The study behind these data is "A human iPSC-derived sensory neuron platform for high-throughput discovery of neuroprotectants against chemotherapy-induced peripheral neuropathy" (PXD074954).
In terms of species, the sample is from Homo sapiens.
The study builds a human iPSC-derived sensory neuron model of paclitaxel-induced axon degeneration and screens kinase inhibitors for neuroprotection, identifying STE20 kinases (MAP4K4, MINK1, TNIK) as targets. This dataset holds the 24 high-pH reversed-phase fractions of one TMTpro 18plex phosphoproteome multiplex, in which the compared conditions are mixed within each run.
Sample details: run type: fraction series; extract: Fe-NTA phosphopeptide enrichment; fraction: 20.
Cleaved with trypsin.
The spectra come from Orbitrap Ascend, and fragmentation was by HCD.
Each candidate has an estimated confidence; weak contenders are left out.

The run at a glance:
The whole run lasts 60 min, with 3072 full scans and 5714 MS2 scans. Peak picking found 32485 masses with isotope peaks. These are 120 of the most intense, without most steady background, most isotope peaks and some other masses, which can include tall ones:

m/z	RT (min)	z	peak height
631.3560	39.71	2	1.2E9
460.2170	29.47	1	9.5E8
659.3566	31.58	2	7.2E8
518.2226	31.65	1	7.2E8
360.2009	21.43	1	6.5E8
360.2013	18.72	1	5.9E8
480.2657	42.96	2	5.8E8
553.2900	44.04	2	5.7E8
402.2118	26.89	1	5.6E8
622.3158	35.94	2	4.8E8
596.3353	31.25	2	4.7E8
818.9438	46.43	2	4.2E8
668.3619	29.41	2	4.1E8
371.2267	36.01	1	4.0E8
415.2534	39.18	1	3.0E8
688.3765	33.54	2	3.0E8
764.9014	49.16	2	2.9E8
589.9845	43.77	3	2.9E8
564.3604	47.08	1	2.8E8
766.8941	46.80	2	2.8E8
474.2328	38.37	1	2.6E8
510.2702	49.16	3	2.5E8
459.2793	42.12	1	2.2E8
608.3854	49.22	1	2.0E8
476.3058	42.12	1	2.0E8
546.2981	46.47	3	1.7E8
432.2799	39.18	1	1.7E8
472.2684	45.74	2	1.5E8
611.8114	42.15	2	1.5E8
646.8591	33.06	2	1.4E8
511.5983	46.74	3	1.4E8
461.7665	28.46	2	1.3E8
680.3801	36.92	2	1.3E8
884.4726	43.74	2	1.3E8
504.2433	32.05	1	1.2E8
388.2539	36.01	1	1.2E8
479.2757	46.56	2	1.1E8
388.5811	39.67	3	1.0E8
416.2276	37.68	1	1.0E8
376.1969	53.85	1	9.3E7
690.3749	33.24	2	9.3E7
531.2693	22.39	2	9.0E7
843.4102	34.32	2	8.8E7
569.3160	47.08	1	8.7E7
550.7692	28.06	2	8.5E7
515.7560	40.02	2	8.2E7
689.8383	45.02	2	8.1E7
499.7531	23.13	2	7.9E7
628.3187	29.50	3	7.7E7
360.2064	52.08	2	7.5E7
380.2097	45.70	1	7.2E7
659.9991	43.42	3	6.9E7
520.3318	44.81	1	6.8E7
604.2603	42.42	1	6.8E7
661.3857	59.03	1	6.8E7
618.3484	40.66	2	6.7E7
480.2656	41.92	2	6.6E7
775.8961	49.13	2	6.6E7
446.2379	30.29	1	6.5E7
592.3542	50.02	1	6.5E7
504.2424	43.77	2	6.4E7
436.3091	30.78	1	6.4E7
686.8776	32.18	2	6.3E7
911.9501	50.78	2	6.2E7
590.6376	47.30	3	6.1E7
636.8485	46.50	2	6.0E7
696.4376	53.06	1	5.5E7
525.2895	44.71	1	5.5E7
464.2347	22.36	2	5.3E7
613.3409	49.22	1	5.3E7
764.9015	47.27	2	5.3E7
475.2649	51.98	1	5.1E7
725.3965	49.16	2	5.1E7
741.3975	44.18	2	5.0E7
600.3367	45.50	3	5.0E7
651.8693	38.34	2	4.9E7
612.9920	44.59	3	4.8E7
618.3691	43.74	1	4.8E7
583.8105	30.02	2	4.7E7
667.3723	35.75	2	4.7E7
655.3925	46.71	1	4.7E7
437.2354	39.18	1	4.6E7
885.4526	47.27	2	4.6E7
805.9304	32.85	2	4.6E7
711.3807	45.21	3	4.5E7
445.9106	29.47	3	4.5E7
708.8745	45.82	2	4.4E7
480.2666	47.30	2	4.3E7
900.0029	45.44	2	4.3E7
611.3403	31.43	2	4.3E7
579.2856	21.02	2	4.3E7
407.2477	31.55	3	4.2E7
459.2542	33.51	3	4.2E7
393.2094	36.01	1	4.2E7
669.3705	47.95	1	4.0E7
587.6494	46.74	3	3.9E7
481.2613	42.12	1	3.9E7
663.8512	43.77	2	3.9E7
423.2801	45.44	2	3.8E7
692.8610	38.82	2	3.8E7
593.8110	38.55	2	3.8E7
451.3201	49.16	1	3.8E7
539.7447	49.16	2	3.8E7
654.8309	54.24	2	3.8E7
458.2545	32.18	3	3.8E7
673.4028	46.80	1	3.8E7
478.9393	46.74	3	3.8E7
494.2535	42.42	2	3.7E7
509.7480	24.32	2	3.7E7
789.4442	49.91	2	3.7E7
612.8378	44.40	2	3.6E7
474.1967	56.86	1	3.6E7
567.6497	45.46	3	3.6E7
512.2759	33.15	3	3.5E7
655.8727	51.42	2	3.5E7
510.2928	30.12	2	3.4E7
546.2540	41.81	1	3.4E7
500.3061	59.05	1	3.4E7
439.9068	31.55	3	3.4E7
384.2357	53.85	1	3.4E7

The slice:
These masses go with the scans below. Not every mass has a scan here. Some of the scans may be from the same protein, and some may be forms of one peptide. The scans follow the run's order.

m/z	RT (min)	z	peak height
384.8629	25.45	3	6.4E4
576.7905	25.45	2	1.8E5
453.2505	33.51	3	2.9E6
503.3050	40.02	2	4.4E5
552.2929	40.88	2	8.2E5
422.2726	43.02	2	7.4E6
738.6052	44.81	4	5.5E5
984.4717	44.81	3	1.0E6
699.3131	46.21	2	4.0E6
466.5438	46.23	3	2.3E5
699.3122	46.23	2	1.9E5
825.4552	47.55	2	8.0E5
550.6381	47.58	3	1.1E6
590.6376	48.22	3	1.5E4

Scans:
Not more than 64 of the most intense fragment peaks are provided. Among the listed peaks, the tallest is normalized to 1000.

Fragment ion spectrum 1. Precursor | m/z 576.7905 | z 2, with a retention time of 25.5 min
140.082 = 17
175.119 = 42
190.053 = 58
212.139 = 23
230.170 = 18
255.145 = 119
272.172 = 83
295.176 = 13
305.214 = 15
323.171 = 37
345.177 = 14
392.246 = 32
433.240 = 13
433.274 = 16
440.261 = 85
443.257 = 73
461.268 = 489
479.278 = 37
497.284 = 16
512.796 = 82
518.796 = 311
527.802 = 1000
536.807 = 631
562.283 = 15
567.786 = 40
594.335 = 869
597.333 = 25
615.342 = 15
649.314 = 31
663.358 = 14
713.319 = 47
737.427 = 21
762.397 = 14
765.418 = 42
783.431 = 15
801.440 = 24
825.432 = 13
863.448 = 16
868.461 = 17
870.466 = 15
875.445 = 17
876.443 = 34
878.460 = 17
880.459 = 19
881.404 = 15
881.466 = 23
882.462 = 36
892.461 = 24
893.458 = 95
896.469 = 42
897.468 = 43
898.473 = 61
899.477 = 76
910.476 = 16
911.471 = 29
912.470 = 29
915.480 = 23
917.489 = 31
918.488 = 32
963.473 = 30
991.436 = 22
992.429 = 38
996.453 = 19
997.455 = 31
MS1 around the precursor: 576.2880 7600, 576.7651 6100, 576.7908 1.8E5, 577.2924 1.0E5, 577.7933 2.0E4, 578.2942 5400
ID: (tmtpro)-SS(ph)PGPAPR
Match probability: 99%
Not ruled out: none in contention
Source protein: Transmembrane protein 245 (TMEM245, Q9H330)
Peak assignments:
| m/z | ion |
|---|---|
| 175.119 | y1 |
| 272.172 | y2 |
| 440.261 | y4 |
| 497.284 | y5 |
| 594.335 | y6 |
| 392.246 | b1 |
| 713.319 | b4 |
| 881.404 | b6 |
| 255.145 | y2-NH3 |
| 663.358 | y7-H3PO4 |
| 461.268 | b2-H3PO4 |
| 615.342 | b4-H3PO4 |
| 783.431 | b6-H3PO4 |
| 527.802 | parent-H3PO4²⁺ |
| 567.786 | parent-H2O²⁺ |
| 323.171 | internal PGPA |
| 305.214 | tag ion |

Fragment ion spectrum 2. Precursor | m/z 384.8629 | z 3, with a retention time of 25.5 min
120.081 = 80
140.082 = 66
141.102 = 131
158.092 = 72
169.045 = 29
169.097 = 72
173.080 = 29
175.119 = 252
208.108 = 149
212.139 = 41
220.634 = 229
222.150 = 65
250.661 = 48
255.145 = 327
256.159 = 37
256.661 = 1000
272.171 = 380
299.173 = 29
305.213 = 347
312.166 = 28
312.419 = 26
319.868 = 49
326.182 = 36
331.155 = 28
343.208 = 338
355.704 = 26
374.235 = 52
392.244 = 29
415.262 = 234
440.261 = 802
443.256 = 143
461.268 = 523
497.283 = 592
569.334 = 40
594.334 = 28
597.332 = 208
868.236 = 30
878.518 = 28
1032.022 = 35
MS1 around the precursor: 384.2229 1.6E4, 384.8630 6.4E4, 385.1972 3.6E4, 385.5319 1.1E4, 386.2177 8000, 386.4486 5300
The same neutral mass as scan 1, in a different charge state and at about the same time. Recurring here: that scan's b1, y1, y2, y4, y5 and y6.
ID: (tmtpro)-SS(ph)PGPAPR
Match probability: 95%
Not ruled out: none in contention
Source protein: Transmembrane protein 245 (TMEM245, Q9H330)
Peak assignments:
| m/z | ion |
|---|---|
| 175.119 | y1 |
| 272.171 | y2 |
| 343.208 | y3 |
| 440.261 | y4 |
| 220.634 | y4²⁺ |
| 497.283 | y5 |
| 594.334 | y6 |
| 392.244 | b1 |
| 158.092 | y1-NH3 |
| 255.145 | y2-NH3 |
| 326.182 | y3-NH3 |
| 461.268 | b2-H3PO4 |
| 141.102 | internal PA-CO |
| 169.097 | internal PA |
| 305.213 | tag ion |

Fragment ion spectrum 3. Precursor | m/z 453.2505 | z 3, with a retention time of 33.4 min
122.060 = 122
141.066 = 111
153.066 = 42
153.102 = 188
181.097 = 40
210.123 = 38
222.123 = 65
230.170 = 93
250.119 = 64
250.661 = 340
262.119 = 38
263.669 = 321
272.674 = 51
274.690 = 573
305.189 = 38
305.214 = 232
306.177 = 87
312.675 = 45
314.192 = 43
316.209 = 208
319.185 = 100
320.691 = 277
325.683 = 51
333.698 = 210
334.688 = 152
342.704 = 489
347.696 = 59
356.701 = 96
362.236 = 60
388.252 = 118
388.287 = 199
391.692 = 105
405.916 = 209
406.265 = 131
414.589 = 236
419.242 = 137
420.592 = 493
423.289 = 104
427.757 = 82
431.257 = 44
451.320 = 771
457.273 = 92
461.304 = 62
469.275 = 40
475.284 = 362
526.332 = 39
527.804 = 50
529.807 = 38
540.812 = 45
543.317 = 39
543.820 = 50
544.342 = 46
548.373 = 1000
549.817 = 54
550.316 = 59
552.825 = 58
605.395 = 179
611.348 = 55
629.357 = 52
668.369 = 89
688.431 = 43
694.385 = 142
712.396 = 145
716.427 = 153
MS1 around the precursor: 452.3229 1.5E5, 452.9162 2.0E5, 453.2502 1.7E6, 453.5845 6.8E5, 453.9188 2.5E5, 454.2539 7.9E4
ID: unidentified

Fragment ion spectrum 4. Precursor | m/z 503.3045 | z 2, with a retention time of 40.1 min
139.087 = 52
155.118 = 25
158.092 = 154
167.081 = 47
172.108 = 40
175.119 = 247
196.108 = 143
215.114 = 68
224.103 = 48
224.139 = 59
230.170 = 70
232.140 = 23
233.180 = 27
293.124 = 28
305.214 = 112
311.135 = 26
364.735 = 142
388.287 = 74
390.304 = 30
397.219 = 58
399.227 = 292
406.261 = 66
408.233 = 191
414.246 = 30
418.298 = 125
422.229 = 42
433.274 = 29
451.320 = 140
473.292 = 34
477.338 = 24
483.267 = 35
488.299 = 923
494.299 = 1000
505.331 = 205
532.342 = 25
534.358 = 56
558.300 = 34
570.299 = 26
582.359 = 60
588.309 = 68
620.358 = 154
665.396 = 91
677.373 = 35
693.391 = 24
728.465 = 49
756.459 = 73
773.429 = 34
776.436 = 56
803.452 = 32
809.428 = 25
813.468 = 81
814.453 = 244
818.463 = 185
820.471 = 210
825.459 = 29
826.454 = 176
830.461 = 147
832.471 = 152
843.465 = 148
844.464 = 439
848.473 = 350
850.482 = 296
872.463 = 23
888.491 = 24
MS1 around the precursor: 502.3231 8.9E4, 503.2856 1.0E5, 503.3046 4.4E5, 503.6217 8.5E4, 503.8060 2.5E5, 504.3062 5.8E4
ID: (tmtpro)-LSSS(-h2o)LGR
Match probability: 45%
Not ruled out: (tmtpro)-ISSS(-h2o)LGR 45%
The sequence fits with Ile and with Leu.
Source protein: A-kinase anchor protein 6 (AKAP6, Q13023) (or a close relative)
Peak assignments under the best match:
| m/z | ion |
|---|---|
| 175.119 | y1 |
| 232.140 | y2 |
| 414.246 | y4 |
| 588.309 | y6 |
| 418.298 | b1 |
| 505.331 | b2 |
| 158.092 | y1-NH3 |
| 215.114 | y2-NH3 |
| 397.219 | y4-NH3 |
| 483.267 | y5-H2O |
| 570.299 | y6-H2O |
| 756.459 | b5-H2O |
| 390.304 | a1 |
| 477.338 | a2 |
| 494.299 | parent-H2O²⁺ |
| 305.214 | tag ion |

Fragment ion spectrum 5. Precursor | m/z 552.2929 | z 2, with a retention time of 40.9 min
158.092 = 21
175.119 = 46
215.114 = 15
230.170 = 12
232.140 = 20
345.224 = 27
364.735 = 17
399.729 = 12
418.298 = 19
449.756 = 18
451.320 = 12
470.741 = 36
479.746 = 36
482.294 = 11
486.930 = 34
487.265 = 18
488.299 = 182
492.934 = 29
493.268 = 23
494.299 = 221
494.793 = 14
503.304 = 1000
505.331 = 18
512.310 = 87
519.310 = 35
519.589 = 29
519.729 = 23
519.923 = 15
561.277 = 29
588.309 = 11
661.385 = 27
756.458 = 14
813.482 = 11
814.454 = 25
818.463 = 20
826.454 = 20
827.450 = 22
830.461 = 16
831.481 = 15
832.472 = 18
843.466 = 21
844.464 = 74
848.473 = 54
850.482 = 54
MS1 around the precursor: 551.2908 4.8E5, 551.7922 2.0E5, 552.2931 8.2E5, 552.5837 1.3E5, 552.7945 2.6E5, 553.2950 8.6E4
ID: (tmtpro)-ISSS(ph)LGR
Match probability: 55%
Not ruled out: (tmtpro)-LSS(ph)SLGR 20%; (tmtpro)-LSSS(ph)LGR 15%
Source protein: A-kinase anchor protein 6 (AKAP6, Q13023) (or a close relative)
Peak assignments under the best match:
| m/z | ion |
|---|---|
| 175.119 | y1 |
| 232.140 | y2 |
| 345.224 | y3 |
| 418.298 | b1 |
| 505.331 | b2 |
| 158.092 | y1-NH3 |
| 215.114 | y2-NH3 |
| 588.309 | y6-H3PO4 |
| 661.385 | b4-H3PO4 |
| 503.304 | parent-H3PO4²⁺ |

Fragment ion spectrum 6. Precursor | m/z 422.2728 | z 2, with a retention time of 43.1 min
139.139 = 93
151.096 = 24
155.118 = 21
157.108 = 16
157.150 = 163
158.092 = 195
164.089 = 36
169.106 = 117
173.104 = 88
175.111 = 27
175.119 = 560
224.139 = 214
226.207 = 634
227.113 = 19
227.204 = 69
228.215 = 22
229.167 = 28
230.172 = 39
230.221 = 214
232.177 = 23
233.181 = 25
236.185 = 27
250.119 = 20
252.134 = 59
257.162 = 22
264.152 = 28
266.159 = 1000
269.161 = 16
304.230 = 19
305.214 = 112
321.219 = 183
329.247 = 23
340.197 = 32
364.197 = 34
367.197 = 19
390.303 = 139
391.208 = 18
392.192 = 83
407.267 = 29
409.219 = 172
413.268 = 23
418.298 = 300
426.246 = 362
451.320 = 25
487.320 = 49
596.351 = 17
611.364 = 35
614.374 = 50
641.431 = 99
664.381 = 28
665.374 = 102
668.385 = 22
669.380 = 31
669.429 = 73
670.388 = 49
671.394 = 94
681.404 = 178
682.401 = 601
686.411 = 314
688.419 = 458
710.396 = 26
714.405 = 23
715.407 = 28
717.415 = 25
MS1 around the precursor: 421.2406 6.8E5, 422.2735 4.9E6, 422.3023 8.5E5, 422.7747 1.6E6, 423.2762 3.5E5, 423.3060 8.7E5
ID: no reliable match

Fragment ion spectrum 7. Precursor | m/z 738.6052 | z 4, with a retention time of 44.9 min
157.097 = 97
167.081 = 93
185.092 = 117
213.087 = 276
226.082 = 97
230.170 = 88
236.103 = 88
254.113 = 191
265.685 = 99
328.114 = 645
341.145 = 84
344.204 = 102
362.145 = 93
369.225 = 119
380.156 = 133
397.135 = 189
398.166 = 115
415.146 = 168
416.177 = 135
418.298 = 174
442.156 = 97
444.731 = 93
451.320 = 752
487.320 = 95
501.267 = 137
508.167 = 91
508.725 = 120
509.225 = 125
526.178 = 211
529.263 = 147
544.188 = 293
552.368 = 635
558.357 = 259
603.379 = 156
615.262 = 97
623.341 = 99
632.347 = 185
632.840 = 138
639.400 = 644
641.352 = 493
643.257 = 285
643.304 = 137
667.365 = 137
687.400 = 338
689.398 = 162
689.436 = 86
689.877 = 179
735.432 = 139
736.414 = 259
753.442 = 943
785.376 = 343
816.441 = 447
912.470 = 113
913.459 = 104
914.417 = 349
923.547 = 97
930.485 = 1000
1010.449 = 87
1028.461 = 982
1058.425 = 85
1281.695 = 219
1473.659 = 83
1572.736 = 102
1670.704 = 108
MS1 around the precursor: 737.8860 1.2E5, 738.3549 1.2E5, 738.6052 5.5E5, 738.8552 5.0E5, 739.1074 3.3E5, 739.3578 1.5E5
ID: (tmtpro)-LS(ph)AEENPDDSEVPSSSGINSTK(tmtpro)
Match probability: 99%
Not ruled out: none in contention
Source protein: General transcription factor 3C polypeptide 3 (GTF3C3, Q9Y5Q9)
Peak assignments:
| m/z | ion |
|---|---|
| 451.320 | y1 |
| 552.368 | y2 |
| 639.400 | y3 |
| 753.442 | y4 |
| 923.547 | y6 |
| 1281.695 | y10 |
| 641.352 | y10²⁺ |
| 418.298 | b1 |
| 785.376 | b4 |
| 914.417 | b5 |
| 1028.461 | b6 |
| 1670.704 | b12 |
| 735.432 | y4-H2O |
| 736.414 | y4-NH3 |
| 632.347 | y10-H2O²⁺ |
| 632.840 | y10-NH3²⁺ |
| 487.320 | b2-H3PO4 |
| 558.357 | b3-H3PO4 |
| 687.400 | b4-H3PO4 |
| 816.441 | b5-H3PO4 |
| 930.485 | b6-H3PO4 |
| 1010.449 | b6-H2O |
| 1473.659 | b11-H3PO4 |
| 1572.736 | b12-H3PO4 |
| 157.097 | internal PS-CO |
| 167.081 | internal PS-H2O |
| 185.092 | internal PS |
| 213.087 | internal PD |
| 328.114 | internal PDD |
| 341.145 | internal ENP |
| 415.146 | internal PDDS |
| 416.177 | internal PSSSG |
| 442.156 | internal NPDD |
| 529.263 | internal PSSSGI |
| 544.188 | internal PDDSE |
| 643.257 | internal PDDSEV |

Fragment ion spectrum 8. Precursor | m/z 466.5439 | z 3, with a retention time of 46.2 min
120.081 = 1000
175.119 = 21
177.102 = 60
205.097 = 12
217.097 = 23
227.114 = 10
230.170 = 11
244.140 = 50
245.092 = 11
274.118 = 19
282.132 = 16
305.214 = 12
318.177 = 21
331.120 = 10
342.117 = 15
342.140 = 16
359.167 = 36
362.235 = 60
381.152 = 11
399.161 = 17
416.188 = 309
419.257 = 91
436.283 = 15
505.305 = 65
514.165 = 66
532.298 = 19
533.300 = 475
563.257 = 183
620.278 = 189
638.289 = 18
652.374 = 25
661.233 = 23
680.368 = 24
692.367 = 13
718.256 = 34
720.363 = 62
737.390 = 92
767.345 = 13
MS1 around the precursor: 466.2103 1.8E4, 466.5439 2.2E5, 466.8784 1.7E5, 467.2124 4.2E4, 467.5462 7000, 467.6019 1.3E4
ID: (tmtpro)-GGNFGFGDS(ph)R
Match probability: 99%
Not ruled out: none in contention
Source protein: Heterogeneous nuclear ribonucleoproteins A2/B1 (HNRNPA2B1, P22626)
Peak assignments:
| m/z | ion |
|---|---|
| 175.119 | y1 |
| 342.117 | y2 |
| 514.165 | y4 |
| 661.233 | y5 |
| 331.120 | y5²⁺ |
| 718.256 | y6 |
| 362.235 | b1 |
| 419.257 | b2 |
| 533.300 | b3 |
| 680.368 | b4 |
| 737.390 | b5 |
| 244.140 | y2-H3PO4 |
| 359.167 | y3-H3PO4 |
| 416.188 | y4-H3PO4 |
| 563.257 | y5-H3PO4 |
| 282.132 | y5-H3PO4²⁺ |
| 620.278 | y6-H3PO4 |
| 767.345 | y7-H3PO4 |
| 720.363 | b5-NH3 |
| 505.305 | a3 |
| 652.374 | a4 |
| 177.102 | internal FG-CO |
| 205.097 | internal FG |
| 120.081 | imm(F) |
| 305.214 | tag ion |

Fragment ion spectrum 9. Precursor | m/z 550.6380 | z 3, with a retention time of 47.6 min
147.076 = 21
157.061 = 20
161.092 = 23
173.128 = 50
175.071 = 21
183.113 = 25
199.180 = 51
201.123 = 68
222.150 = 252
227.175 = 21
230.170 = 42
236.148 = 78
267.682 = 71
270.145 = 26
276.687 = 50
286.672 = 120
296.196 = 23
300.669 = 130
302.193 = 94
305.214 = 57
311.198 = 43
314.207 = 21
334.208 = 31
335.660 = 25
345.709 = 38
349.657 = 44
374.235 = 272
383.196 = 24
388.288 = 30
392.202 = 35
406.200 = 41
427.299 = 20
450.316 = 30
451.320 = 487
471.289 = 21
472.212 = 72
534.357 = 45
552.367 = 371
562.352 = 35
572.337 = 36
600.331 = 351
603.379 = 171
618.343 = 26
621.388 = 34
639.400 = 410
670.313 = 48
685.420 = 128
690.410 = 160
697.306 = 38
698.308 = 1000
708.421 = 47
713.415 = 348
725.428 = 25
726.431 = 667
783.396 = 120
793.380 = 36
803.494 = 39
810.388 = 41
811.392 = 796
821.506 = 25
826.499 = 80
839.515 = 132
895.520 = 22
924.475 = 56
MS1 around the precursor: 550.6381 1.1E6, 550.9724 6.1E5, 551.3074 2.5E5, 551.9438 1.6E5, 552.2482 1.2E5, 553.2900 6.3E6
ID: (tmtpro)-S(ph)PEILSSTK(tmtpro)
Match probability: 99%
Not ruled out: none in contention
Source protein: IQ domain-containing protein C (IQCC, Q4KMZ1)
Peak assignments:
| m/z | ion |
|---|---|
| 451.320 | y1 |
| 552.367 | y2 |
| 276.687 | y2²⁺ |
| 639.400 | y3 |
| 726.431 | y4 |
| 839.515 | y5 |
| 472.212 | b1 |
| 698.308 | b3 |
| 811.392 | b4 |
| 924.475 | b5 |
| 534.357 | y2-H2O |
| 267.682 | y2-H2O²⁺ |
| 621.388 | y3-H2O |
| 311.198 | y3-H2O²⁺ |
| 708.421 | y4-H2O |
| 821.506 | y5-H2O |
| 471.289 | b2-H3PO4 |
| 600.331 | b3-H3PO4 |
| 713.415 | b4-H3PO4 |
| 793.380 | b4-H2O |
| 826.499 | b5-H3PO4 |
| 670.313 | a3 |
| 783.396 | a4 |
| 147.076 | internal SS-CO |
| 157.061 | internal SS-H2O |
| 173.128 | internal LS-CO |
| 175.071 | internal SS |
| 183.113 | internal LS-H2O |
| 199.180 | internal IL-CO |
| 201.123 | internal LS |
| 227.175 | internal IL |
| 296.196 | internal ILS-H2O |
| 314.207 | internal ILS |
| 305.214 | tag ion |

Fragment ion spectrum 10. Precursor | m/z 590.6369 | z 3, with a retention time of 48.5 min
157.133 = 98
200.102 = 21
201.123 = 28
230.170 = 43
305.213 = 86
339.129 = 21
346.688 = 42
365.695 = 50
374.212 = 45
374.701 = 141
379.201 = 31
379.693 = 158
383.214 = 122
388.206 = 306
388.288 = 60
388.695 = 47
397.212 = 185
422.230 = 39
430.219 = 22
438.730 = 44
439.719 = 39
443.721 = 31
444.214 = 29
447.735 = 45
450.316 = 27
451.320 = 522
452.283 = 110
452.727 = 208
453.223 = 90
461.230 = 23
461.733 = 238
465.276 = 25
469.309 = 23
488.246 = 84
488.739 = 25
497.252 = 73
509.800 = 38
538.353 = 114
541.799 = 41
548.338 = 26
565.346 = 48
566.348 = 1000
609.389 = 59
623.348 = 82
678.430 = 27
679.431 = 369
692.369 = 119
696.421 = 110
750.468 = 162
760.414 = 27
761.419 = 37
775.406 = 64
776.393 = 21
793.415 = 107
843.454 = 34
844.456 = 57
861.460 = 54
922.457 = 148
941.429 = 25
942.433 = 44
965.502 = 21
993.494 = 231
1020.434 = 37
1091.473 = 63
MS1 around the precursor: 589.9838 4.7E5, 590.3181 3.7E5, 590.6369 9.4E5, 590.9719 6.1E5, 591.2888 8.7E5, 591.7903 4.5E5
ID: (tmtpro)-FNGS(ph)TEALDK(tmtpro)
Match probability: 95%
Not ruled out: none in contention
Source protein: Neurabin-2 (PPP1R9B, Q96SB3)
Peak assignments:
| m/z | ion |
|---|---|
| 451.320 | y1 |
| 566.348 | y2 |
| 679.431 | y3 |
| 750.468 | y4 |
| 452.283 | b1 |
| 623.348 | b3 |
| 1020.434 | b6 |
| 1091.473 | b7 |
| 548.338 | y2-H2O |
| 692.369 | b4-H3PO4 |
| 793.415 | b5-H3PO4 |
| 922.457 | b6-H3PO4 |
| 993.494 | b7-H3PO4 |
| 305.213 | tag ion |

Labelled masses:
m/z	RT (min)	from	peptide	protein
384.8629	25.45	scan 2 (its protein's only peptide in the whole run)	(tmtpro)-SS(ph)PGPAPR	TMEM245 (rests on one peptide)
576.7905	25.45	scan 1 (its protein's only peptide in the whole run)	(tmtpro)-SS(ph)PGPAPR	TMEM245 (rests on one peptide)
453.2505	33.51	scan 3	unassigned	-
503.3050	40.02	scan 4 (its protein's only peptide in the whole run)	(tmtpro)-LSSS(-h2o)LGR (I or L uncertain)	AKAP6 (or a close relative) (rests on one peptide)
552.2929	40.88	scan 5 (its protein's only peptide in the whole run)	(tmtpro)-ISSS(ph)LGR (site uncertain)	AKAP6 (or a close relative) (rests on one peptide)
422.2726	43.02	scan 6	unassigned	-
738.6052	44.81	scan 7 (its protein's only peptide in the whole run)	(tmtpro)-LS(ph)AEENPDDSEVPSSSGINSTK(tmtpro)	GTF3C3 (rests on one peptide)
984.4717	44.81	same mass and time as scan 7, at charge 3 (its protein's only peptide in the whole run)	(tmtpro)-LS(ph)AEENPDDSEVPSSSGINSTK(tmtpro)	GTF3C3 (rests on one peptide)
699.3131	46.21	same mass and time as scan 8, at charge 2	(tmtpro)-GGNFGFGDS(ph)R	HNRNPA2B1
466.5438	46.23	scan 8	(tmtpro)-GGNFGFGDS(ph)R	HNRNPA2B1
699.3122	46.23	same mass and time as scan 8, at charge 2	(tmtpro)-GGNFGFGDS(ph)R	HNRNPA2B1
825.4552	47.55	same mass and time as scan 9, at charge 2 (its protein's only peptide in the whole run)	(tmtpro)-S(ph)PEILSSTK(tmtpro)	IQCC (rests on one peptide)
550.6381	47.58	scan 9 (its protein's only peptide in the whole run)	(tmtpro)-S(ph)PEILSSTK(tmtpro)	IQCC (rests on one peptide)
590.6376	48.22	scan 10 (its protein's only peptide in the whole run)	(tmtpro)-FNGS(ph)TEALDK(tmtpro)	PPP1R9B (rests on one peptide)

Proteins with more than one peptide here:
- Scans 4 and 5: 2 peptides of A-kinase anchor protein 6 (AKAP6, Q13023). These scans cover residues 478-484 of its 2319 residues. Each could also come from a close relative.